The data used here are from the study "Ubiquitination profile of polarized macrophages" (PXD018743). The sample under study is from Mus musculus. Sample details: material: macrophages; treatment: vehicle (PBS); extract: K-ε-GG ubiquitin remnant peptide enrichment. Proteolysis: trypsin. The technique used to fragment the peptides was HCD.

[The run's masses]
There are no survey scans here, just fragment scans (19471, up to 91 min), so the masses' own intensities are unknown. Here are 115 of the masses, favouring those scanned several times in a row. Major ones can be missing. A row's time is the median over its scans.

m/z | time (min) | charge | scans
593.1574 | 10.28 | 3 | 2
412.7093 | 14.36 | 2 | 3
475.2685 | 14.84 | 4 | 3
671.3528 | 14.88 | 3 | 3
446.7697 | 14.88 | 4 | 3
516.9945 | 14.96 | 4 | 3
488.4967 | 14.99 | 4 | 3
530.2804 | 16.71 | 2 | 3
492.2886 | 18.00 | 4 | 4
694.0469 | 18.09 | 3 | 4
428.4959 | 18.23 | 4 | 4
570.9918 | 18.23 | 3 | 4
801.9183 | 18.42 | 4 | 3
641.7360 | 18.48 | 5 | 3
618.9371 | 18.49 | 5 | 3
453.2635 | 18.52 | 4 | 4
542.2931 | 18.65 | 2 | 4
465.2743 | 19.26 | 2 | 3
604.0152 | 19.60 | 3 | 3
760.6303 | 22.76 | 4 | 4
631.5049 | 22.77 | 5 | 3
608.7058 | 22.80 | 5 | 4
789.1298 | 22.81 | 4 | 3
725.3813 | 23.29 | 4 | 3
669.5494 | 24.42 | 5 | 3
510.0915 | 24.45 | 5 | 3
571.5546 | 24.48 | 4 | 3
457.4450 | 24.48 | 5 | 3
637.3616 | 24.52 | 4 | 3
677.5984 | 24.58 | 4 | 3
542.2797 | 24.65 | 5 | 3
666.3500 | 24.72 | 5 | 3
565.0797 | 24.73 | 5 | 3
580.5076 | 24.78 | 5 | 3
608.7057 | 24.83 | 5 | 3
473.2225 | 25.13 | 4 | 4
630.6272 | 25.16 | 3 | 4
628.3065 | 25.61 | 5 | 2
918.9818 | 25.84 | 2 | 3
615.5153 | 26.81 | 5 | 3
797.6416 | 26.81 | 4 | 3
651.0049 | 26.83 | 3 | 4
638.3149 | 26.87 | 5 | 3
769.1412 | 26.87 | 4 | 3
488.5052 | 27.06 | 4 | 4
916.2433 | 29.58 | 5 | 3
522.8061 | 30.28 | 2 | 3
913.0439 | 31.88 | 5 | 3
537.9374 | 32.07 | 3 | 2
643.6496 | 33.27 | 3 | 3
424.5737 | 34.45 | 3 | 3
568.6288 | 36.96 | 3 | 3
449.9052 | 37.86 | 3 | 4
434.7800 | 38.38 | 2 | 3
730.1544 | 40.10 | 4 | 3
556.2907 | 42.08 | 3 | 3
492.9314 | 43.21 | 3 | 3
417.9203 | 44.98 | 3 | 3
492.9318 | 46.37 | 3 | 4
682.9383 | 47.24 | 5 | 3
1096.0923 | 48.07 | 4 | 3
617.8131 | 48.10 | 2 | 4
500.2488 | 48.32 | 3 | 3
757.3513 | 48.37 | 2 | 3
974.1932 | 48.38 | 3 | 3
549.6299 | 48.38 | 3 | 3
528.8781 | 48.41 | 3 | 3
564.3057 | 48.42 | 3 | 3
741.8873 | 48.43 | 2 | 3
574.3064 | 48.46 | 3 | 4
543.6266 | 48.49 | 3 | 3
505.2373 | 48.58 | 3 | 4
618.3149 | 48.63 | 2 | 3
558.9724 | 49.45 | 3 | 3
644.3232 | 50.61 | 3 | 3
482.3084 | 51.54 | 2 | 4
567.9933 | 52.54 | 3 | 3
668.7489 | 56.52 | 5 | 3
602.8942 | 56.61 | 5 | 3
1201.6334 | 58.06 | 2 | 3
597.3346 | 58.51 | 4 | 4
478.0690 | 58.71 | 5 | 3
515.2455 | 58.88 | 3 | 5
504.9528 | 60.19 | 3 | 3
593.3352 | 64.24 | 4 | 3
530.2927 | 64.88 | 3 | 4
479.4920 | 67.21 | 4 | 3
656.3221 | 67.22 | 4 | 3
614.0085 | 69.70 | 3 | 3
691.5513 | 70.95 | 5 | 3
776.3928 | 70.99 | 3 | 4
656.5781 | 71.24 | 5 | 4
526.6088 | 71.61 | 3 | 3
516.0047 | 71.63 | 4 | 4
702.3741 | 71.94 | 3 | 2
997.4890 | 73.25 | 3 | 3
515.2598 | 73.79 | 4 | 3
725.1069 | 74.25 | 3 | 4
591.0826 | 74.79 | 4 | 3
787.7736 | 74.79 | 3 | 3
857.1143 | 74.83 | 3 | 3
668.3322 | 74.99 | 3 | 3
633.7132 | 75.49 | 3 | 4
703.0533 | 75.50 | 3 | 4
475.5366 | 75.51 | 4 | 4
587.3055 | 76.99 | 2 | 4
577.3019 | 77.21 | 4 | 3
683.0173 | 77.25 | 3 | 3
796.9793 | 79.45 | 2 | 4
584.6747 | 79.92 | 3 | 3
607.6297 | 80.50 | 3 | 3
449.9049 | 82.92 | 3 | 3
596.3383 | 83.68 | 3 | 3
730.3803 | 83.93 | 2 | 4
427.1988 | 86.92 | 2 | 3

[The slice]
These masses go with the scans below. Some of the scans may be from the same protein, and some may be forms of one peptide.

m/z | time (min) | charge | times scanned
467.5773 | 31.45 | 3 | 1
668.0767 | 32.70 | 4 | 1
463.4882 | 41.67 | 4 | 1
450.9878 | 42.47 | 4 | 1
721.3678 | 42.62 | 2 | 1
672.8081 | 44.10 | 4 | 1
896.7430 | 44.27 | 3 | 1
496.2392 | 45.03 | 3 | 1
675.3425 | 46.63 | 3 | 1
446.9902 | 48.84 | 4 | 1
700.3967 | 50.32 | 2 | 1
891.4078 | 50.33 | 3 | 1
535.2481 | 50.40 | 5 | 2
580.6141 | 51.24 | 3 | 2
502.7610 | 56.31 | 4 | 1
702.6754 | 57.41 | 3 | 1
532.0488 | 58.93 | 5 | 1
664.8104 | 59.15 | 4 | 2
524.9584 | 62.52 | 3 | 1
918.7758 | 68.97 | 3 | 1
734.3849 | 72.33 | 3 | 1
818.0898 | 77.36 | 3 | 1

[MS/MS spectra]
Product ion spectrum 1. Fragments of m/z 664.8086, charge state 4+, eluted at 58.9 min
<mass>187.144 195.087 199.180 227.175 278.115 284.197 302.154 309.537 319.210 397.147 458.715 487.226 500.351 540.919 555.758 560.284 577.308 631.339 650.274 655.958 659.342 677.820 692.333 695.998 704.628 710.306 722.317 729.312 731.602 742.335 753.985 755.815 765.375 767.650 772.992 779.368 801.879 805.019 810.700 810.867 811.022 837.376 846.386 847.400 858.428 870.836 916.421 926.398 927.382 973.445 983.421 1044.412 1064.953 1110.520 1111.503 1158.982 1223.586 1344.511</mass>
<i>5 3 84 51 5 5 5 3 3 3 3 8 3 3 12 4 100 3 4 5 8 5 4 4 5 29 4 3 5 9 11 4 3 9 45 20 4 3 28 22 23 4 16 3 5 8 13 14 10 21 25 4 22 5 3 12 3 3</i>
Identified fragments: 577.31 y5; 692.33 y6 +D; 779.37 y7 +S; 916.42 y8 +H; 458.72 y8²⁺; 973.45 y9 +G; 487.23 y9²⁺; 555.76 y10²⁺ +H; 1223.59 y11 +L; 677.82 y12²⁺ +M; 742.34 y13²⁺ +E; 810.87 y14²⁺ +H; 540.92 y14³⁺; 846.39 y15²⁺ +A; 926.40 y16²⁺ +C[Carbamidomethyl]; 983.42 y17²⁺ +N; 1064.95 y18²⁺ +Y; 710.31 y18³⁺; 753.99 y19³⁺ +M; 1158.98 y20²⁺ +G; 772.99 y20³⁺; 227.18 b2 +IL; 560.28 y5-NH3; 837.38 y15-H2O²⁺; 199.18 a2; 195.09 internal HG; 278.12 internal YN; 284.20 internal LIG; 302.15 internal IGM; 397.15 internal GHSD
Candidate peptides:
#1 ILIGMYNC[Carbamidomethyl]AHEMLHGHSDPSFAR | very strong
Protein: Nck-associated protein 1-like (Nckap1l, Q8K1X4)

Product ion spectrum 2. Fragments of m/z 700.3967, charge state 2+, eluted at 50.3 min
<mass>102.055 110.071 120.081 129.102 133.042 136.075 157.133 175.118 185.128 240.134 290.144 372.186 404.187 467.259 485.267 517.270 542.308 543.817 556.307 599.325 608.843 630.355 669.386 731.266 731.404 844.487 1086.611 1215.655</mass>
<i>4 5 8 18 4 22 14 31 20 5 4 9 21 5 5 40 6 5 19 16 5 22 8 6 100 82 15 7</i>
Identified fragments: 175.12 y1 +R; 290.14 y2 +D; 404.19 y3 +N; 517.27 y4 +L; 630.36 y5 +I; 731.40 y6 +T; 844.49 y7 +L; 1086.61 y8 +K[GG]; 543.82 y8²⁺; 1215.66 y9 +E; 185.13 b2 +LA; 556.31 b4 +EK[GG]; 669.39 b5 +L; 599.33 y9-H2O²⁺; 157.13 a2; 372.19 internal EK[GG]; 467.26 internal EK[GG]L-H2O; 485.27 internal EK[GG]L; 102.06 immonium E
Candidate peptides:
#1 LAEK[GG]LTILNDR | very strong
Protein: Nck-associated protein 1-like (Nckap1l, Q8K1X4) (or a close relative)

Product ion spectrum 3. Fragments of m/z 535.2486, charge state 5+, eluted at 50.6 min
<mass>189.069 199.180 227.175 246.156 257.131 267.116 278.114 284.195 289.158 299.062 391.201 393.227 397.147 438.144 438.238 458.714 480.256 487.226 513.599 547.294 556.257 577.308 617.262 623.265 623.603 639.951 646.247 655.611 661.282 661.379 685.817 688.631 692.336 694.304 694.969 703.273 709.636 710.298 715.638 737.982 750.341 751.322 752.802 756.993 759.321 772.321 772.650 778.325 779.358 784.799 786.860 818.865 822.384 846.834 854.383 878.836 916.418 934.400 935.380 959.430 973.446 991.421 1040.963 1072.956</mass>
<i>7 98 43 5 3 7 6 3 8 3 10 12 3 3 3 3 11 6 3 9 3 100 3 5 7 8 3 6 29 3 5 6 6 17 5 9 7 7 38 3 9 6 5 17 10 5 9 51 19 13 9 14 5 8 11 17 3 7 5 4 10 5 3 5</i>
Compared with scan 1, this peptide measures about 16.00 Da heavier. The peaks in common include that scan's b2, y5, y6, y7, y8, y8²⁺, y9 and y9²⁺. Moved by the same mass, divided by the ion's charge: scan 1's y12²⁺ to 685.82, y13²⁺ to 750.34, y14²⁺ to 818.87, y15²⁺ to 854.38, y16²⁺ to 934.40.
Identified fragments: 246.16 y2 +AR; 393.23 y3 +F; 480.26 y4 +S; 577.31 y5 +P; 289.16 y5²⁺; 692.34 y6 +D; 779.36 y7 +S; 916.42 y8 +H; 458.71 y8²⁺; 973.45 y9 +G; 487.23 y9²⁺; 685.82 y12²⁺ +M[Oxidation]LH; 750.34 y13²⁺ +E; 818.87 y14²⁺ +H; 854.38 y15²⁺ +A; 934.40 y16²⁺ +C[Carbamidomethyl]; 623.27 y16³⁺; 991.42 y17²⁺ +N; 661.28 y17³⁺; 1072.96 y18²⁺ +Y; 715.64 y18³⁺; 759.32 y19³⁺ +M; 778.33 y20³⁺ +G; 227.18 b2 +IL; 822.38 y15-CH4SO²⁺; 199.18 a2; 189.07 internal GM; 278.11 internal YN; 284.20 internal LIG; 397.15 internal GHSD; 438.14 internal YNC[Carbamidomethyl]; 623.60 y16³⁺ iso1
Candidate peptides:
#1 ILIGMYNC[Carbamidomethyl]AHEM[Oxidation]LHGHSDPSFAR | very strong
Protein: Nck-associated protein 1-like (Nckap1l, Q8K1X4)

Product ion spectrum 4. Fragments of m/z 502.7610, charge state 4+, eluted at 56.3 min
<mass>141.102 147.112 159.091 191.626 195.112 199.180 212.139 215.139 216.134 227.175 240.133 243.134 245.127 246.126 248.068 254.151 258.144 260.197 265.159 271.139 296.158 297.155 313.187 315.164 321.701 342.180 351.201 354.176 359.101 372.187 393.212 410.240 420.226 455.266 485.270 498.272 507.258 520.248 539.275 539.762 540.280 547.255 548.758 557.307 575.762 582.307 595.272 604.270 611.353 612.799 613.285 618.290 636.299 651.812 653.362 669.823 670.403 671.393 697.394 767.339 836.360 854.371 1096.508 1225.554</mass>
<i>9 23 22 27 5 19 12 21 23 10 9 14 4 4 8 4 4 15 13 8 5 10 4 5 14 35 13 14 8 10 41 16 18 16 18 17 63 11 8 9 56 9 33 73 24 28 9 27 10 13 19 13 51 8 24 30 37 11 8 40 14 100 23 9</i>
Identified fragments: 147.11 y1 +K; 260.20 y2 +L; 420.23 y3 +C[Carbamidomethyl]; 507.26 y4 +S; 636.30 y5 +E; 767.34 y6 +M; 854.37 y7 +S; 1096.51 y8 +K[GG]; 548.76 y8²⁺; 1225.55 y9 +E; 613.29 y9²⁺; 669.82 y10²⁺ +L; 216.13 b2 +SK; 313.19 b3 +P; 410.24 b4 +P; 557.31 b5 +F; 245.13 y4-H2O²⁺; 618.29 y5-H2O; 836.36 y7-H2O; 604.27 y9-H2O²⁺; 296.16 b3-NH3; 393.21 b4-NH3; 540.28 b5-NH3; 653.36 b6-NH3; 195.11 internal PP; 199.18 internal LL-CO; 215.14 internal LE-CO; 227.18 internal LL; 243.13 internal LE; 248.07 internal SC[Carbamidomethyl]; 342.18 internal PPF; 354.18 internal EK[GG]-H2O; 372.19 internal EK[GG]; 455.27 internal PPFL; 485.27 internal LEK[GG]; 697.39 internal PPFLLE
Candidate peptides:
#1 SKPPFLLEK[GG]SMESC[Carbamidomethyl]LK | very strong
Protein: Nck-associated protein 1-like (Nckap1l, Q8K1X4)

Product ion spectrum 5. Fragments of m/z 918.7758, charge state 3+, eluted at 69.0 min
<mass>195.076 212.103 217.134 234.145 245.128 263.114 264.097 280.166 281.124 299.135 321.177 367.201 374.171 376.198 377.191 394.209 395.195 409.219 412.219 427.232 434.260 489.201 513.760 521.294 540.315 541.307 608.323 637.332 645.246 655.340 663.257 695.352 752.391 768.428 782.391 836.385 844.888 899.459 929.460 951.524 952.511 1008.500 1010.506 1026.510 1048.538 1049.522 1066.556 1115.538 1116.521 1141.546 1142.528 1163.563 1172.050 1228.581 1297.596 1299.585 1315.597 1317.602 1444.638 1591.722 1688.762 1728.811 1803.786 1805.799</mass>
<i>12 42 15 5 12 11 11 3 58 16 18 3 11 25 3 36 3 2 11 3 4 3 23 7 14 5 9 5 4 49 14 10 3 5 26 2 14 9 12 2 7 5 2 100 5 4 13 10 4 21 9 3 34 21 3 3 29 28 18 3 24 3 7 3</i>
Identified fragments: 234.15 y2 +SK; 321.18 y3 +S; 434.26 y4 +I; 521.29 y5 +S; 608.32 y6 +S; 695.35 y7 +S; 782.39 y8 +S; 929.46 y9 +F; 1026.51 y10 +P; 513.76 y10²⁺; 1141.55 y11 +D; 1228.58 y12 +S; 1315.60 y13 +S; 1444.64 y14 +E; 1591.72 y15 +F; 1688.76 y16 +P; 844.89 y16²⁺; 1803.79 y17 +D; 1172.05 y21²⁺; 212.10 b2 +NP; 299.14 b3 +S; 412.22 b4 +L; 951.52 b8; 1066.56 b9 +D; 1728.81 b15; 1008.50 y10-H2O; 1297.60 y13-H2O; 836.39 y16-NH3²⁺; 195.08 b2-NH3; 281.12 b3-H2O; 394.21 b4-H2O; 395.20 b4-NH3; 1048.54 b9-H2O; 1049.52 b9-NH3; 217.13 internal PF-CO; 245.13 internal PF; 374.17 internal PFE; 409.22 internal PSK[GG]-H2O; 427.23 internal PSK[GG]; 489.20 internal DPFE; 540.32 internal LPSK[GG]; 655.34 internal PSK[GG]LD; 663.26 internal PFESSD; 752.39 internal PSK[GG]LDP
Candidate peptides:
#1 NPSLPSK[GG]LDPFESSDPFSSSSISSK | very strong
Protein: Epidermal growth factor receptor substrate 15-like 1 (Eps15l1, Q60902)

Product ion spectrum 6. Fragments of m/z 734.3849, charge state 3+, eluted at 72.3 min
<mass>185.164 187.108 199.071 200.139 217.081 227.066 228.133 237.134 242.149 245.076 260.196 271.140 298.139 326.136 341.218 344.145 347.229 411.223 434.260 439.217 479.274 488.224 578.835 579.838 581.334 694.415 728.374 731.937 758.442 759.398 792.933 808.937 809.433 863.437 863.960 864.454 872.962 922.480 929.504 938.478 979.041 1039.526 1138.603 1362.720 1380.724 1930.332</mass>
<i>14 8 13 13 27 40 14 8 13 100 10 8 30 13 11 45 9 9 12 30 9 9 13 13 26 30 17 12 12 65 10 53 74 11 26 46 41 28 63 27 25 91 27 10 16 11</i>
Identified fragments: 260.20 y2 +LK; 347.23 y3 +S; 434.26 y4 +S; 581.33 y5 +F; 694.42 y6 +L; 809.43 y7 +D; 938.48 y8 +E; 1039.53 y9 +T; 1138.60 y10 +V; 1380.72 y11 +K[GG]; 759.40 y12²⁺ +H; 808.94 y13²⁺ +V; 872.96 y14²⁺ +Q; 929.50 y15²⁺ +L; 979.04 y16²⁺ +V; 245.08 b2 +ED; 344.15 b3 +V; 1362.72 y11-H2O; 863.96 y14-H2O²⁺; 864.45 y14-NH3²⁺; 227.07 b2-H2O; 326.14 b3-H2O; 439.22 b4-H2O; 217.08 a2; 728.37 p-H2O³⁺; 200.14 internal QV-CO; 228.13 internal QV; 237.13 internal VH; 242.15 internal LQ; 341.22 internal VLQ; 479.27 internal VHK[GG]
Candidate peptides:
#1 EDVLQVHK[GG]VTEDLFSSLK | very strong
Protein: Nck-associated protein 1-like (Nckap1l, Q8K1X4)

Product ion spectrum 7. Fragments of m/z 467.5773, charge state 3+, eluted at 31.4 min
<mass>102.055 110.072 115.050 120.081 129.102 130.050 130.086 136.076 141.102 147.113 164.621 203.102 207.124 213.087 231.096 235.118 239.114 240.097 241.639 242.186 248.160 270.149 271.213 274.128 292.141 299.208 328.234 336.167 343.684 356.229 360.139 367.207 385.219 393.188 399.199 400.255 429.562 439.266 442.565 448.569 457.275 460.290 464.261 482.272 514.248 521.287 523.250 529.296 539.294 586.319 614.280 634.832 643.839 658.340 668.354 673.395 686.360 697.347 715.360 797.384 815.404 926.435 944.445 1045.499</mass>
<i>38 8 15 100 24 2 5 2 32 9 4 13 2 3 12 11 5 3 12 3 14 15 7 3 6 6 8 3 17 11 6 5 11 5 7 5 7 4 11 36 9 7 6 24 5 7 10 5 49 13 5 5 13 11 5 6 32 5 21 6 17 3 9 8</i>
Identified fragments: 147.11 y1 +K; 248.16 y2 +T; 385.22 y3 +H; 482.27 y4 +P; 241.64 y4²⁺; 539.29 y5 +G; 270.15 y5²⁺; 686.36 y6 +F; 343.68 y6²⁺; 815.40 y7 +E; 944.45 y8 +E; 1045.50 y9 +T; 523.25 y9²⁺; 356.23 b2 +K[GG]L; 457.28 b3 +T; 586.32 b4 +E; 715.36 b5 +E; 129.10 y1-H2O; 130.09 y1-NH3; 367.21 y3-H2O; 464.26 y4-H2O; 521.29 y5-H2O; 668.35 y6-H2O; 399.20 y7-H2O²⁺; 926.44 y8-H2O; 514.25 y9-H2O²⁺; 439.27 b3-H2O; 697.35 b5-H2O; 328.23 a2; 203.10 internal TE-CO; 207.12 internal PH-CO; 213.09 internal TE-H2O; 231.10 internal TE; 235.12 internal PH; 239.11 internal HT; 292.14 internal GPH; 336.17 internal PHT; 360.14 internal TEE; 393.19 internal GPHT; 102.06 immonium E; 110.07 immonium H; 120.08 immonium F
Candidate peptides:
#1 K[GG]LTEEFGPHTK | very strong
Protein: Nck-associated protein 1-like (Nckap1l, Q8K1X4)

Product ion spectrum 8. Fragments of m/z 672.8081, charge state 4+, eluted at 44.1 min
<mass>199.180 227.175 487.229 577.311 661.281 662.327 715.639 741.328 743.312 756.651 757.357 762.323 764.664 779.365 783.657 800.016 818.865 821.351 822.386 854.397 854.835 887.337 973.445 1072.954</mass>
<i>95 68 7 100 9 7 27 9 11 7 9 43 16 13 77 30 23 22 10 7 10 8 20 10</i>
Against scan 3, this peptide measures about 16.00 Da heavier. Shared peaks include that scan's y7, y9, y9²⁺, y14²⁺, y15²⁺, y17³⁺, y18²⁺ and y18³⁺. Moved by the same mass, divided by the ion's charge: that scan's y19³⁺ to 764.66, y20³⁺ to 783.66.
Identified fragments: 577.31 y5; 779.37 y7 +SD; 973.45 y9 +GH; 487.23 y9²⁺; 818.87 y14²⁺; 854.40 y15²⁺ +A; 661.28 y17³⁺ +NC[Carbamidomethyl]; 1072.95 y18²⁺ +Y; 715.64 y18³⁺; 764.66 y19³⁺ +M[Oxidation]; 783.66 y20³⁺ +G; 821.35 y21³⁺ +I; 227.18 b2 +IL; 741.33 y13-H2O²⁺; 822.39 y15-CH4SO²⁺; 199.18 a2
Candidate peptides:
#1 ILIGM[Oxidation]YNC[Carbamidomethyl]AHEM[Oxidation]LHGHSDPSFAR | strong
Protein: Nck-associated protein 1-like (Nckap1l, Q8K1X4)

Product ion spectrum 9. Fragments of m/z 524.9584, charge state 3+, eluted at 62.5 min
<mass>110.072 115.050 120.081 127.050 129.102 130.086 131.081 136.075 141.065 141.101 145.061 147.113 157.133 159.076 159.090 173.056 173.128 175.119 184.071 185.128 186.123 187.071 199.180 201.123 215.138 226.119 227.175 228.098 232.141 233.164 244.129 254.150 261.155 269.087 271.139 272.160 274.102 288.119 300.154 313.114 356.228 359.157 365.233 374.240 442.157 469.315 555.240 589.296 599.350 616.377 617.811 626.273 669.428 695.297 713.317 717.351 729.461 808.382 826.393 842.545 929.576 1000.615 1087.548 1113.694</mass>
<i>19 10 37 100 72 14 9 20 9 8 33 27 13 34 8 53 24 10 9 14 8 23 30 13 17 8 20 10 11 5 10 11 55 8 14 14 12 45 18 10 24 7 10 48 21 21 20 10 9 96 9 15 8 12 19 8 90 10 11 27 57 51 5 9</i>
Identified fragments: 147.11 y1 +K; 261.16 y2 +N; 131.08 y2²⁺; 374.24 y3 +L; 616.38 y4 +K[GG]; 729.46 y5 +L; 365.23 y5²⁺; 842.55 y6 +L; 929.58 y7 +S; 1000.62 y8 +A; 1113.69 y9 +I; 173.06 b2 +GD; 274.10 b3 +T; 129.10 y1-H2O; 130.09 y1-NH3; 244.13 y2-NH3; 356.23 y3-H2O; 599.35 y4-NH3; 313.11 b4-H2O; 442.16 b5-H2O; 555.24 b6-H2O; 626.27 b7-H2O; 826.39 b9-H2O; 145.06 a2; 141.07 internal TG-H2O; 157.13 internal IA-CO; 159.08 internal TG; 173.13 internal SL-CO; 185.13 internal IA; 187.07 internal GE; 199.18 internal LL-CO; 201.12 internal SL; 227.18 internal LL; 254.15 internal IAS-H2O; 272.16 internal IAS; 288.12 internal TGE; 300.15 internal GEI; 469.32 internal LLK[GG]
Candidate peptides:
#1 GDTGEIASLLK[GG]LNK | very strong
Protein: NGFI-A-binding protein 2 (Nab2, Q61127)

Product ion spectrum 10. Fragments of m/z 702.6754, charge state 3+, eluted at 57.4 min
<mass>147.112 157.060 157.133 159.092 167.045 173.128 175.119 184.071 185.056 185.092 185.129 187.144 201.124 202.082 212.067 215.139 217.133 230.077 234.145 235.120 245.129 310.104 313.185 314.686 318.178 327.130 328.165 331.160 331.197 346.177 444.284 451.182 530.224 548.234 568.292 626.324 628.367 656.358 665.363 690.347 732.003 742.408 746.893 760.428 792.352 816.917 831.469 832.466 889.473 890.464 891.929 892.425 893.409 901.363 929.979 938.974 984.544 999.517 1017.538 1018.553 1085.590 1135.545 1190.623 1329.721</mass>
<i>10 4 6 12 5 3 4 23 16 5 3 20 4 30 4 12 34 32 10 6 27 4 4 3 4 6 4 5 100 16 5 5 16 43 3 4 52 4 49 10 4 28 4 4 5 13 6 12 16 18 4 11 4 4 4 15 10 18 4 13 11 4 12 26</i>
Identified fragments: 147.11 y1 +K; 234.15 y2 +S; 331.20 y3 +P; 444.28 y4 +L; 628.37 y6 +PS; 314.69 y6²⁺; 742.41 y7 +N; 984.54 y8 +K[GG]; 1085.59 y9 +T; 1329.72 y11 +PF; 665.36 y11²⁺; 816.92 y14²⁺ +TSD; 890.46 y15²⁺ +F; 938.97 y16²⁺ +P; 626.32 y16³⁺; 230.08 b2 +ND; 327.13 b3 +P; 313.19 y3-H2O; 656.36 y11-H2O²⁺; 929.98 y16-H2O²⁺; 212.07 b2-H2O; 310.10 b3-NH3; 202.08 a2; 173.13 internal SL-CO; 185.09 internal PS; 201.12 internal SL; 217.13 internal PF-CO; 245.13 internal PF; 328.17 internal PFT-H2O; 346.18 internal PFT; 451.18 internal FTSD; 548.23 internal PFTSD
Candidate peptides:
#1 NDPFTSDPFTK[GG]NPSLPSK | very strong
Protein: Epidermal growth factor receptor substrate 15-like 1 (Eps15l1, Q60902)

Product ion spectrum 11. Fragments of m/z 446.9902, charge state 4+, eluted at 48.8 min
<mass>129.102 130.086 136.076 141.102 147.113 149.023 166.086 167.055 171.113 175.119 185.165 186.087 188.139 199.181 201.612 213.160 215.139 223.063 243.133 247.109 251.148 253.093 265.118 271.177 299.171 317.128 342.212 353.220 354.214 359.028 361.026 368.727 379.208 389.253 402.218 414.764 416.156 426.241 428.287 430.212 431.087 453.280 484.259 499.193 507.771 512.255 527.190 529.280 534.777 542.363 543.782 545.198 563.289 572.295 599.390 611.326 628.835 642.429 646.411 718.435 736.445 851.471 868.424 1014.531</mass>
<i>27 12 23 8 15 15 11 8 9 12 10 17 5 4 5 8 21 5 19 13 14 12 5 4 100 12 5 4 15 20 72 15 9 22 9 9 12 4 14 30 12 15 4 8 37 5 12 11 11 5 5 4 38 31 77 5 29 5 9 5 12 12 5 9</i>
Identified fragments: 147.11 y1 +K; 389.25 y2 +K[GG]; 599.39 y4 +PL; 736.45 y5 +H; 368.73 y5²⁺; 851.47 y6 +D; 426.24 y6²⁺; 1014.53 y7 +Y; 507.77 y7²⁺; 572.30 y8²⁺ +E; 628.84 y9²⁺ +L; 171.11 b2 +LG; 299.17 b3 +Q; 430.21 b4 +M; 529.28 b5 +V; 129.10 y1-H2O; 130.09 y1-NH3; 563.29 y8-H2O²⁺; 512.26 b5-NH3; 271.18 a3; 402.22 a4; 185.17 internal VL-CO; 186.09 internal GQ; 213.16 internal VL; 215.14 internal LE-CO; 243.13 internal LE; 253.09 internal DH; 317.13 internal GQM; 416.16 internal YDH; 453.28 internal PLK[GG]; 545.20 internal EYDH; 136.08 immonium Y
Candidate peptides:
#1 LGQMVLEYDHPLK[GG]K | very strong
Protein: Nck-associated protein 1-like (Nckap1l, Q8K1X4)

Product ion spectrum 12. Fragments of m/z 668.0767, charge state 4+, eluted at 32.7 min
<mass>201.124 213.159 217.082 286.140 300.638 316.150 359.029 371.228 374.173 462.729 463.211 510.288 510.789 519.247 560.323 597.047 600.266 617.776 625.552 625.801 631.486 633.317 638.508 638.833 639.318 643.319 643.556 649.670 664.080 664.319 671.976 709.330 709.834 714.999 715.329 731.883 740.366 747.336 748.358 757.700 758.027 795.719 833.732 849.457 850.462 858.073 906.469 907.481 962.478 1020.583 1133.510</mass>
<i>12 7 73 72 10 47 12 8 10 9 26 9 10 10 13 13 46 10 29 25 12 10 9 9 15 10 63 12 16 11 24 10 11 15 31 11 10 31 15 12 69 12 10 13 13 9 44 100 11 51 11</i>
Identified fragments: 463.21 y3 +C[Carbamidomethyl]QR; 600.27 y4 +H; 300.64 y4²⁺; 747.34 y5 +F; 374.17 y5²⁺; 1133.51 y9; 617.78 y10²⁺ +T; 709.83 y12²⁺ +AI; 519.25 y13³⁺ +H; 757.70 y18³⁺; 833.73 y20³⁺ +DI; 625.55 y20⁴⁺; 286.14 b3 +VAD; 625.80 y20⁴⁺ iso1
Candidate peptides:
#1 VADIK[GG]ESKEHAITNSGQFHC[Carbamidomethyl]QR | weak
#2 VADIKESK[GG]EHAITNSGQFHC[Carbamidomethyl]QR | weak
Protein: Nck-associated protein 1-like (Nckap1l, Q8K1X4)

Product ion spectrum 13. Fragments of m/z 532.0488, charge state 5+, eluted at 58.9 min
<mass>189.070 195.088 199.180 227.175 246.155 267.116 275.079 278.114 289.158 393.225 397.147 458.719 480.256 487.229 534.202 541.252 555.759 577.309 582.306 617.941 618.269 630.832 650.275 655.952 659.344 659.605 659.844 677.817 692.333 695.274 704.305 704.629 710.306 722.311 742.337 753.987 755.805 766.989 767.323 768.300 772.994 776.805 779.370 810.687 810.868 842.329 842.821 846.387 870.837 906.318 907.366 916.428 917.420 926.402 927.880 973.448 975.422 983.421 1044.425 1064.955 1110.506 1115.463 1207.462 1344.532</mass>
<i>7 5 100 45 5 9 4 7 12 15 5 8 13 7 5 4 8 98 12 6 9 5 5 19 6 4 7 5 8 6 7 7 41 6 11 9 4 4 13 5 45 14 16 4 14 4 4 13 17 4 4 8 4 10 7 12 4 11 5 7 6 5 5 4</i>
The same neutral mass as scan 1, in a different charge state and at about the same time. Shared peaks include scan 1's y14²⁺, y15²⁺, y16²⁺, y17²⁺, y18²⁺, y18³⁺, y19³⁺ and y20³⁺.
Identified fragments: 246.16 y2 +AR; 393.23 y3 +F; 480.26 y4 +S; 577.31 y5 +P; 289.16 y5²⁺; 692.33 y6 +D; 779.37 y7 +S; 916.43 y8 +H; 458.72 y8²⁺; 973.45 y9 +G; 487.23 y9²⁺; 1110.51 y10 +H; 555.76 y10²⁺; 677.82 y12²⁺ +ML; 742.34 y13²⁺ +E; 810.87 y14²⁺ +H; 846.39 y15²⁺ +A; 926.40 y16²⁺ +C[Carbamidomethyl]; 617.94 y16³⁺; 983.42 y17²⁺ +N; 655.95 y17³⁺; 1064.96 y18²⁺ +Y; 710.31 y18³⁺; 753.99 y19³⁺ +M; 772.99 y20³⁺ +G; 810.69 y21³⁺ +I; 227.18 b2 +IL; 199.18 a2; 189.07 internal GM; 195.09 internal HG; 275.08 internal NC[Carbamidomethyl]; 278.11 internal YN; 397.15 internal GHSD
Candidate peptides:
#1 ILIGMYNC[Carbamidomethyl]AHEMLHGHSDPSFAR | very strong
Protein: Nck-associated protein 1-like (Nckap1l, Q8K1X4)

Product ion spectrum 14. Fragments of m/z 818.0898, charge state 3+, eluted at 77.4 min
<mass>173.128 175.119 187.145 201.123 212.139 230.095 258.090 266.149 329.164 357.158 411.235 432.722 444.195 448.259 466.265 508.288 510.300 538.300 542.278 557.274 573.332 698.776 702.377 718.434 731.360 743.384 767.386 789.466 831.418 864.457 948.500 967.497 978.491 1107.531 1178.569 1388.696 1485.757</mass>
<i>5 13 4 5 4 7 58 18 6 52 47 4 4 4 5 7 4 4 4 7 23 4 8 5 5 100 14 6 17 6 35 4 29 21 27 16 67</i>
Identified fragments: 175.12 y1 +R; 573.33 y5; 702.38 y6 +E; 831.42 y7 +E; 978.49 y8 +F; 1107.53 y9 +E; 1178.57 y10 +A; 1388.70 y12 +PL; 1485.76 y13 +P; 743.38 y13²⁺; 864.46 y14²⁺ +K[GG]; 948.50 y16²⁺ +PA; 201.12 b2 +LS; 557.27 b5 +PC[Carbamidomethyl]V; 967.50 b8 +PAK[GG]; 173.13 a2; 230.10 internal PC[Carbamidomethyl]-CO; 258.09 internal PC[Carbamidomethyl]; 357.16 internal PC[Carbamidomethyl]V; 411.24 internal PAK[GG]; 508.29 internal PAK[GG]P; 510.30 internal VPAK[GG]; 767.39 internal PC[Carbamidomethyl]VPAK[GG]
Candidate peptides:
#1 LSPC[Carbamidomethyl]VPAK[GG]PPLAEFEEGLLDR | very strong
Protein: NGFI-A-binding protein 2 (Nab2, Q61127)

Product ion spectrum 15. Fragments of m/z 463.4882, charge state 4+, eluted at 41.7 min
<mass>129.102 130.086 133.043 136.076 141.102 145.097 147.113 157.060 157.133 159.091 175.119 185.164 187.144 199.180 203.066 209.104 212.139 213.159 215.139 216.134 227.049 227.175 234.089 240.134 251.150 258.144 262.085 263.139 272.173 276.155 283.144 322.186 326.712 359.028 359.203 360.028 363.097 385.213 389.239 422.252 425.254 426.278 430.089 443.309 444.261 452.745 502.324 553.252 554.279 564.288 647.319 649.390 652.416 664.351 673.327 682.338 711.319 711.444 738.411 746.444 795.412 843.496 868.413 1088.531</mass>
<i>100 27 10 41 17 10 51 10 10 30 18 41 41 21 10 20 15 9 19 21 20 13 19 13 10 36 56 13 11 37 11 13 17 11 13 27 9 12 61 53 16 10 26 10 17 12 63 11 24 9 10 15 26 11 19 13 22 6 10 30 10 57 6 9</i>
Identified fragments: 147.11 y1 +K; 276.16 y2 +E; 389.24 y3 +L; 502.32 y4 +L; 649.39 y5 +F; 746.44 y6 +P; 843.50 y7 +P; 422.25 y7²⁺; 262.09 b2 +TC[Carbamidomethyl]; 553.25 b9²⁺; 129.10 y1-H2O; 130.09 y1-NH3; 258.14 y2-H2O; 234.09 a2; 363.10 internal C[Carbamidomethyl]SD; 133.04 immonium C(cam)
Candidate peptides:
#1 TC[Carbamidomethyl]SDSKSK[GG]PPFLLEK | moderate
#2 TC[Carbamidomethyl]SDSK[GG]SKPPFLLEK | very weak
Protein: Nck-associated protein 1-like (Nckap1l, Q8K1X4)

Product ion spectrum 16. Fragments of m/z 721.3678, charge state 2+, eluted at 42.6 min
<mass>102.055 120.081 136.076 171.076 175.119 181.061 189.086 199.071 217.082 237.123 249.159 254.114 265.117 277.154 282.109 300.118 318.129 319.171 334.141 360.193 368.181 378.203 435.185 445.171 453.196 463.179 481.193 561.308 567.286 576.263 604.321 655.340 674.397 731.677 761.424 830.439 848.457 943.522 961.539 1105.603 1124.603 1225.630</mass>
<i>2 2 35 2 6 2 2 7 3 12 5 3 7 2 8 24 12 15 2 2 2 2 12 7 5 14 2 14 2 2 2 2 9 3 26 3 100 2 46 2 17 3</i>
Identified fragments: 175.12 y1 +R; 319.17 y3 +GS; 561.31 y4 +K[GG]; 674.40 y5 +L; 761.42 y6 +S; 848.46 y7 +S; 961.54 y8 +L; 1124.60 y9 +Y; 217.08 b2 +ES; 318.13 b3 +T; 481.19 b4 +Y; 830.44 y7-H2O; 943.52 y8-H2O; 604.32 y10-H2O²⁺; 199.07 b2-H2O; 300.12 b3-H2O; 463.18 b4-H2O; 576.26 b5-H2O; 102.06 a1; 189.09 a2; 453.20 a4; 237.12 internal TY-CO; 249.16 internal YL-CO; 265.12 internal TY; 277.15 internal YL; 360.19 internal TYL-H2O; 378.20 internal TYL; 136.08 immonium Y
Candidate peptides:
#1 ESTYLSSLK[GG]GSR | very strong
Protein: NGFI-A-binding protein 2 (Nab2, Q61127)

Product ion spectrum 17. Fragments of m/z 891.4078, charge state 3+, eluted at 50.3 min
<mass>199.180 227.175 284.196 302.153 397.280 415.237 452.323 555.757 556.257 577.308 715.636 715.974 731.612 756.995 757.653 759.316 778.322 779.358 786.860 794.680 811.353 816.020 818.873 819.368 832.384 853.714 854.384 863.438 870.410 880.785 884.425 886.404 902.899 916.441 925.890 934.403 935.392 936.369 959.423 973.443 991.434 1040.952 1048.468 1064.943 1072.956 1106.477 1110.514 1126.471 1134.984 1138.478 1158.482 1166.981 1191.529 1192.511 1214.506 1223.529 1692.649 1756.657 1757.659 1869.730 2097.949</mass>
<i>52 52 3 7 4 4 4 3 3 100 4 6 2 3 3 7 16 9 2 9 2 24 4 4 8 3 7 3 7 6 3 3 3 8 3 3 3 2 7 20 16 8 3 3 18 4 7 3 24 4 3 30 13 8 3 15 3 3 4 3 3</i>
Same neutral mass as scan 3, in a different charge state and at about the same time. The peaks in common include that scan's y7, y9, y14²⁺, y15²⁺, y16²⁺, y17²⁺, y18²⁺ and y20³⁺.
Identified fragments: 577.31 y5; 779.36 y7 +SD; 916.44 y8 +H; 973.44 y9 +G; 1110.51 y10 +H; 555.76 y10²⁺; 818.87 y14²⁺; 854.38 y15²⁺ +A; 934.40 y16²⁺ +C[Carbamidomethyl]; 991.43 y17²⁺ +N; 1072.96 y18²⁺ +Y; 1138.48 y19²⁺ +M; 1166.98 y20²⁺ +G; 778.32 y20³⁺; 1223.53 y21²⁺ +I; 816.02 y21³⁺; 853.71 y22³⁺ +L; 227.18 b2 +IL; 397.28 b4 +IG; 1048.47 b18²⁺; 925.89 y16-NH3²⁺; 959.42 y17-CH4SO²⁺; 1040.95 y18-CH4SO²⁺; 1106.48 y19-CH4SO²⁺; 1134.98 y20-CH4SO²⁺; 1158.48 y20-NH3²⁺; 1191.53 y21-CH4SO²⁺; 1214.51 y21-H2O²⁺; 199.18 a2; 284.20 internal LIG; 302.15 internal IGM; 415.24 internal LIGM; 556.26 y10²⁺ iso1; 819.37 y14²⁺ iso1
Candidate peptides:
#1 ILIGMYNC[Carbamidomethyl]AHEM[Oxidation]LHGHSDPSFAR | very strong
Protein: Nck-associated protein 1-like (Nckap1l, Q8K1X4)

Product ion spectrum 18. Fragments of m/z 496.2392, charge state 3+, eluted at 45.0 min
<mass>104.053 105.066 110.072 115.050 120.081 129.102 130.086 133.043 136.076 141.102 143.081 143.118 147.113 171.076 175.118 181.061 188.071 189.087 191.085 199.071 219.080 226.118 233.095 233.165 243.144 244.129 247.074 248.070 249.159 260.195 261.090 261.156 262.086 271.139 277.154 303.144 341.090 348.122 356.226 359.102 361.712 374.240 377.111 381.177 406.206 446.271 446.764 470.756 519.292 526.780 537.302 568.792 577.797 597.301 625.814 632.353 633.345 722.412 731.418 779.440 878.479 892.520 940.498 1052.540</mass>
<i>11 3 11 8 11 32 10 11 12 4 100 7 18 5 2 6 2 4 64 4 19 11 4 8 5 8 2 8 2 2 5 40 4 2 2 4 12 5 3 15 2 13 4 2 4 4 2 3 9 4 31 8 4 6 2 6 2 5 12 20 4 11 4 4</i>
Identified fragments: 147.11 y1 +K; 261.16 y2 +N; 374.24 y3 +I; 537.30 y4 +Y; 779.44 y5 +K[GG]; 892.52 y6 +L; 446.76 y6²⁺; 526.78 y7²⁺ +C[Carbamidomethyl]; 219.08 b2 +SM; 348.12 b3 +E; 129.10 y1-H2O; 130.09 y1-NH3; 243.14 y2-H2O; 244.13 y2-NH3; 356.23 y3-H2O; 519.29 y4-H2O; 625.81 y9-H2O²⁺; 191.09 a2; 233.10 internal ME-CO; 248.07 internal SC[Carbamidomethyl]; 249.16 internal YI-CO; 261.09 internal ME; 277.15 internal YI; 359.10 internal ESC[Carbamidomethyl]-H2O; 377.11 internal ESC[Carbamidomethyl]; 406.21 internal K[GG]Y; 104.05 immonium M; 133.04 immonium C(cam); 136.08 immonium Y
Candidate peptides:
#1 SMESC[Carbamidomethyl]LK[GG]YINK | very strong
Protein: Nck-associated protein 1-like (Nckap1l, Q8K1X4)

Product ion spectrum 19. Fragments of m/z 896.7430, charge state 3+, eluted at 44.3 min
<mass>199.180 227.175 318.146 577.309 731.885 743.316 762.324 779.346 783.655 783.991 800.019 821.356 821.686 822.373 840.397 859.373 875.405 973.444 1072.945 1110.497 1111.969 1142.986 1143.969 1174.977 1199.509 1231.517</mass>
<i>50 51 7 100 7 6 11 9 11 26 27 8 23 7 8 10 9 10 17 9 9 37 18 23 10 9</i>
Same neutral mass as scan 8, in a different charge state and at about the same time. Shared peaks include that scan's b2, y5, y9, y18²⁺ and y20³⁺.
Identified fragments: 577.31 y5; 973.44 y9; 1110.50 y10 +H; 1072.95 y18²⁺; 1174.98 y20²⁺ +GM[Oxidation]; 783.66 y20³⁺; 1231.52 y21²⁺ +I; 227.18 b2 +IL; 199.18 a2; 875.41 p-CH4SO³⁺; 318.15 internal IGM[Oxidation]; 783.99 y20³⁺ iso1
Candidate peptides:
#1 ILIGM[Oxidation]YNC[Carbamidomethyl]AHEM[Oxidation]LHGHSDPSFAR | strong
Protein: Nck-associated protein 1-like (Nckap1l, Q8K1X4)

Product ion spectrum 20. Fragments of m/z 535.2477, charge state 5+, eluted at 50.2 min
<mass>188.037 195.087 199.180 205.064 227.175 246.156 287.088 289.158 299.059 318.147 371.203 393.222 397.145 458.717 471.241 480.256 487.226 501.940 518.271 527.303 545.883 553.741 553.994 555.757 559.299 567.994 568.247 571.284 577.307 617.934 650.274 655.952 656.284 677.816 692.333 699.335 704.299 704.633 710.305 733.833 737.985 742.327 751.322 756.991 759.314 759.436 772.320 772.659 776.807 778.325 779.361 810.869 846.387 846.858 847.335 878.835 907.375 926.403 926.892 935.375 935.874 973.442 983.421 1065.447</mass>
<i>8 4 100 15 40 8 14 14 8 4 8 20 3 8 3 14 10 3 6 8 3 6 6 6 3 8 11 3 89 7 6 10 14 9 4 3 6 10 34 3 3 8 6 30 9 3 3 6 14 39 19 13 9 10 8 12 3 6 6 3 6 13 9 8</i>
The same neutral mass as scan 17, in a different charge state and at about the same time. A modification may sit on another residue here, which would move the fragments between the two sites. The peaks in common include scan 17's b2, y5, y7, y9, y10²⁺ and y20³⁺.
Identified fragments: 246.16 y2 +AR; 393.22 y3 +F; 480.26 y4 +S; 577.31 y5 +P; 289.16 y5²⁺; 692.33 y6 +D; 779.36 y7 +S; 458.72 y8²⁺ +H; 973.44 y9 +G; 487.23 y9²⁺; 555.76 y10²⁺ +H; 677.82 y12²⁺ +ML; 810.87 y14²⁺ +HE; 846.39 y15²⁺ +A; 926.40 y16²⁺ +C[Carbamidomethyl]; 617.93 y16³⁺; 983.42 y17²⁺ +N; 655.95 y17³⁺; 710.31 y18³⁺ +Y; 759.31 y19³⁺ +M[Oxidation]; 778.33 y20³⁺ +G; 227.18 b2 +IL; 559.30 y5-H2O; 733.83 y13-NH3²⁺; 199.18 a2; 195.09 internal HG; 205.06 internal GM[Oxidation]; 318.15 internal IGM[Oxidation]; 397.15 internal GHSD; 656.28 y17³⁺ iso1
Candidate peptides:
#1 ILIGM[Oxidation]YNC[Carbamidomethyl]AHEMLHGHSDPSFAR | very strong
Protein: Nck-associated protein 1-like (Nckap1l, Q8K1X4)

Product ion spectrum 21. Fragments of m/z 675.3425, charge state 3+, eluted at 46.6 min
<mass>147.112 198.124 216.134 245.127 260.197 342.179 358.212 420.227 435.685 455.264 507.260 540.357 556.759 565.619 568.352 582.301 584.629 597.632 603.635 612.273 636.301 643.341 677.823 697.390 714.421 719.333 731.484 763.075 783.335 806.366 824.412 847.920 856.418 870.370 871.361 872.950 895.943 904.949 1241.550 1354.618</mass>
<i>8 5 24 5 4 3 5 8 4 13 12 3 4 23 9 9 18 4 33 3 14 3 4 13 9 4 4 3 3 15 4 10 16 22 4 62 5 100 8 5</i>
Against scan 4, the neutral mass is about 15.99 Da heavier. The peaks in common include that scan's b2, y1, y2, y3, y4 and y5. Moved by the same mass, divided by the ion's charge: scan 4's y6 to 783.34, y7 to 870.37, y8²⁺ to 556.76, y9 to 1241.55, y10²⁺ to 677.82.
Identified fragments: 147.11 y1 +K; 260.20 y2 +L; 420.23 y3 +C[Carbamidomethyl]; 507.26 y4 +S; 636.30 y5 +E; 783.34 y6 +M[Oxidation]; 870.37 y7 +S; 435.69 y7²⁺; 556.76 y8²⁺ +K[GG]; 1241.55 y9 +E; 1354.62 y10 +L; 677.82 y10²⁺; 856.42 y13²⁺ +PFL; 904.95 y14²⁺ +P; 603.64 y14³⁺; 216.13 b2 +SK; 245.13 y4-H2O²⁺; 806.37 y7-CH4SO; 612.27 y9-H2O²⁺; 847.92 y13-NH3²⁺; 872.95 y14-CH4SO²⁺; 895.94 y14-H2O²⁺; 198.12 b2-H2O; 342.18 internal PPF; 358.21 internal PFL; 455.26 internal PPFL; 568.35 internal PPFLL; 697.39 internal PPFLLE
Candidate peptides:
#1 SKPPFLLEK[GG]SM[Oxidation]ESC[Carbamidomethyl]LK | very strong
Protein: Nck-associated protein 1-like (Nckap1l, Q8K1X4)

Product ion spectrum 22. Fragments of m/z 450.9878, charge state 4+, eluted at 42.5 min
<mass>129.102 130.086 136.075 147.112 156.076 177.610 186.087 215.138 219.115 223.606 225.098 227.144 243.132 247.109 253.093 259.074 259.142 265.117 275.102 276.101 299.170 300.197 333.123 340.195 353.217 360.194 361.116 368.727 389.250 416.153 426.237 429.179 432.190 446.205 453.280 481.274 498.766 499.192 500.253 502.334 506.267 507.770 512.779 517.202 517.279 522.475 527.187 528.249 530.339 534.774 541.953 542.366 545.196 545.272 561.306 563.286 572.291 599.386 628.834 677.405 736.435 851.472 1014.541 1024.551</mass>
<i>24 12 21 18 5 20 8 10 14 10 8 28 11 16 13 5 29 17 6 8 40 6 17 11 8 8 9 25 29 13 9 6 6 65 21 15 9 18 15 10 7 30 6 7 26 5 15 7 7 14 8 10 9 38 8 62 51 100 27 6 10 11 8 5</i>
Relative to scan 11, this peptide measures about 15.99 Da heavier. The peaks in common include that scan's y4, y5²⁺, y6, y6²⁺, y7, y7²⁺, y8²⁺ and y9²⁺. Shifted by that mass: scan 11's b4 to 446.21, b5 to 545.27.
Identified fragments: 147.11 y1 +K; 389.25 y2 +K[GG]; 502.33 y3 +L; 599.39 y4 +P; 300.20 y4²⁺; 368.73 y5²⁺ +H; 851.47 y6 +D; 426.24 y6²⁺; 1014.54 y7 +Y; 507.77 y7²⁺; 572.29 y8²⁺ +E; 628.83 y9²⁺ +L; 563.29 y13³⁺; 299.17 b3 +LGQ; 446.21 b4 +M[Oxidation]; 545.27 b5 +V; 129.10 y1-H2O; 130.09 y1-NH3; 498.77 y7-H2O²⁺; 429.18 b4-NH3; 481.27 b5-CH4SO; 528.25 b5-NH3; 517.28 a5; 186.09 internal GQ; 215.14 internal LE-CO; 219.12 internal M[Oxidation]V-CO; 225.10 internal DH-CO; 243.13 internal LE; 247.11 internal M[Oxidation]V; 253.09 internal DH; 276.10 internal QM[Oxidation]; 333.12 internal GQM[Oxidation]; 360.19 internal M[Oxidation]VL; 416.15 internal YDH; 432.19 internal GQM[Oxidation]V; 453.28 internal PLK[GG]; 545.20 internal EYDH; 136.08 immonium Y
Candidate peptides:
#1 LGQM[Oxidation]VLEYDHPLK[GG]K | very strong
Protein: Nck-associated protein 1-like (Nckap1l, Q8K1X4)

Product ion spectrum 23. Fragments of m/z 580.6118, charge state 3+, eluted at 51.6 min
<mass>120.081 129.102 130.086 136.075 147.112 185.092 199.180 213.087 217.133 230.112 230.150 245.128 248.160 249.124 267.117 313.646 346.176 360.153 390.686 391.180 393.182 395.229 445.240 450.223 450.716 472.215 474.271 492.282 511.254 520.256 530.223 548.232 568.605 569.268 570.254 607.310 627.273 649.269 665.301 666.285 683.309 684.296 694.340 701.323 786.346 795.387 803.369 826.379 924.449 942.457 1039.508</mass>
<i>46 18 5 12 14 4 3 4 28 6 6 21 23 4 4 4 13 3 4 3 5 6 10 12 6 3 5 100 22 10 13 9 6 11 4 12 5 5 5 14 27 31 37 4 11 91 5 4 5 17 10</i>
Identified fragments: 147.11 y1 +K; 248.16 y2 +T; 395.23 y3 +F; 492.28 y4 +P; 607.31 y5 +D; 694.34 y6 +S; 795.39 y7 +T; 942.46 y8 +F; 1039.51 y9 +P; 520.26 y9²⁺; 230.11 b2 +QT; 701.32 b5 +K[GG]ND; 129.10 y1-H2O; 130.09 y1-NH3; 230.15 y2-H2O; 474.27 y4-H2O; 924.45 y8-H2O; 511.25 y9-H2O²⁺; 213.09 b2-NH3; 569.27 b4-NH3; 683.31 b5-H2O; 684.30 b5-NH3; 390.69 b6-H2O²⁺; 391.18 b6-NH3²⁺; 217.13 internal PF-CO; 245.13 internal PF; 249.12 internal FT; 346.18 internal PFT; 360.15 internal DPF; 472.22 internal K[GG]ND; 548.23 internal PFTSD; 120.08 immonium F
Candidate peptides:
#1 QTK[GG]NDPFTSDPFTK | very strong
Protein: Epidermal growth factor receptor substrate 15-like 1 (Eps15l1, Q60902)

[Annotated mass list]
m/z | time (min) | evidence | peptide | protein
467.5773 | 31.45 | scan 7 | K[GG]LTEEFGPHTK | Nckap1l
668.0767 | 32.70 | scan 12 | VADIK[GG]ESKEHAITNSGQFHC[Carbamidomethyl]QR (site uncertain) | Nckap1l
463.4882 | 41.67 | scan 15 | TC[Carbamidomethyl]SDSKSK[GG]PPFLLEK (site uncertain) | Nckap1l
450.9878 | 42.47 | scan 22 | LGQM[Oxidation]VLEYDHPLK[GG]K | Nckap1l
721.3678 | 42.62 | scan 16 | ESTYLSSLK[GG]GSR | Nab2
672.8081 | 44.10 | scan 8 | ILIGM[Oxidation]YNC[Carbamidomethyl]AHEM[Oxidation]LHGHSDPSFAR | Nckap1l
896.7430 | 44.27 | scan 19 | ILIGM[Oxidation]YNC[Carbamidomethyl]AHEM[Oxidation]LHGHSDPSFAR | Nckap1l
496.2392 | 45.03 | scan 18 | SMESC[Carbamidomethyl]LK[GG]YINK | Nckap1l
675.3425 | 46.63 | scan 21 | SKPPFLLEK[GG]SM[Oxidation]ESC[Carbamidomethyl]LK | Nckap1l
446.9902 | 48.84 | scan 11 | LGQMVLEYDHPLK[GG]K | Nckap1l
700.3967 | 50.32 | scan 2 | LAEK[GG]LTILNDR | Nckap1l (or a close relative)
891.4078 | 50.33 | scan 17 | ILIGMYNC[Carbamidomethyl]AHEM[Oxidation]LHGHSDPSFAR | Nckap1l
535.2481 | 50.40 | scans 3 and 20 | ILIGM[Oxidation]YNC[Carbamidomethyl]AHEMLHGHSDPSFAR | Nckap1l
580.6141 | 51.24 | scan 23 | QTK[GG]NDPFTSDPFTK | Eps15l1
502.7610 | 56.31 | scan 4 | SKPPFLLEK[GG]SMESC[Carbamidomethyl]LK | Nckap1l
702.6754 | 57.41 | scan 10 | NDPFTSDPFTK[GG]NPSLPSK | Eps15l1
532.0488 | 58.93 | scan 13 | ILIGMYNC[Carbamidomethyl]AHEMLHGHSDPSFAR | Nckap1l
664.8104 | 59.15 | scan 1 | ILIGMYNC[Carbamidomethyl]AHEMLHGHSDPSFAR | Nckap1l
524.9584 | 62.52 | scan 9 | GDTGEIASLLK[GG]LNK | Nab2
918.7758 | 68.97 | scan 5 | NPSLPSK[GG]LDPFESSDPFSSSSISSK | Eps15l1
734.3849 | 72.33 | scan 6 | EDVLQVHK[GG]VTEDLFSSLK | Nckap1l
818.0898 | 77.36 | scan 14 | LSPC[Carbamidomethyl]VPAK[GG]PPLAEFEEGLLDR | Nab2

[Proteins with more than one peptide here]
- Scans 1, 2, 3, 4, 6, 7, 8, 11, 12, 13, 15, 17, 18, 19, 20, 21 and 22: 9 peptides of Nck-associated protein 1-like (Nckap1l, Q8K1X4). These scans cover residues 11-21, 35-60, 153-199, 296-313 and 319-340 of its 1134 residues. 1 of the peptides could also come from a close relative.
- Scans 5, 10 and 23: 3 peptides of Epidermal growth factor receptor substrate 15-like 1 (Eps15l1, Q60902). These scans cover residues 679-717 of its 907 residues.
- Scans 9, 14 and 16: 3 peptides of NGFI-A-binding protein 2 (Nab2, Q61127). These scans cover residues 259-272, 353-364 and 478-498 of its 525 residues.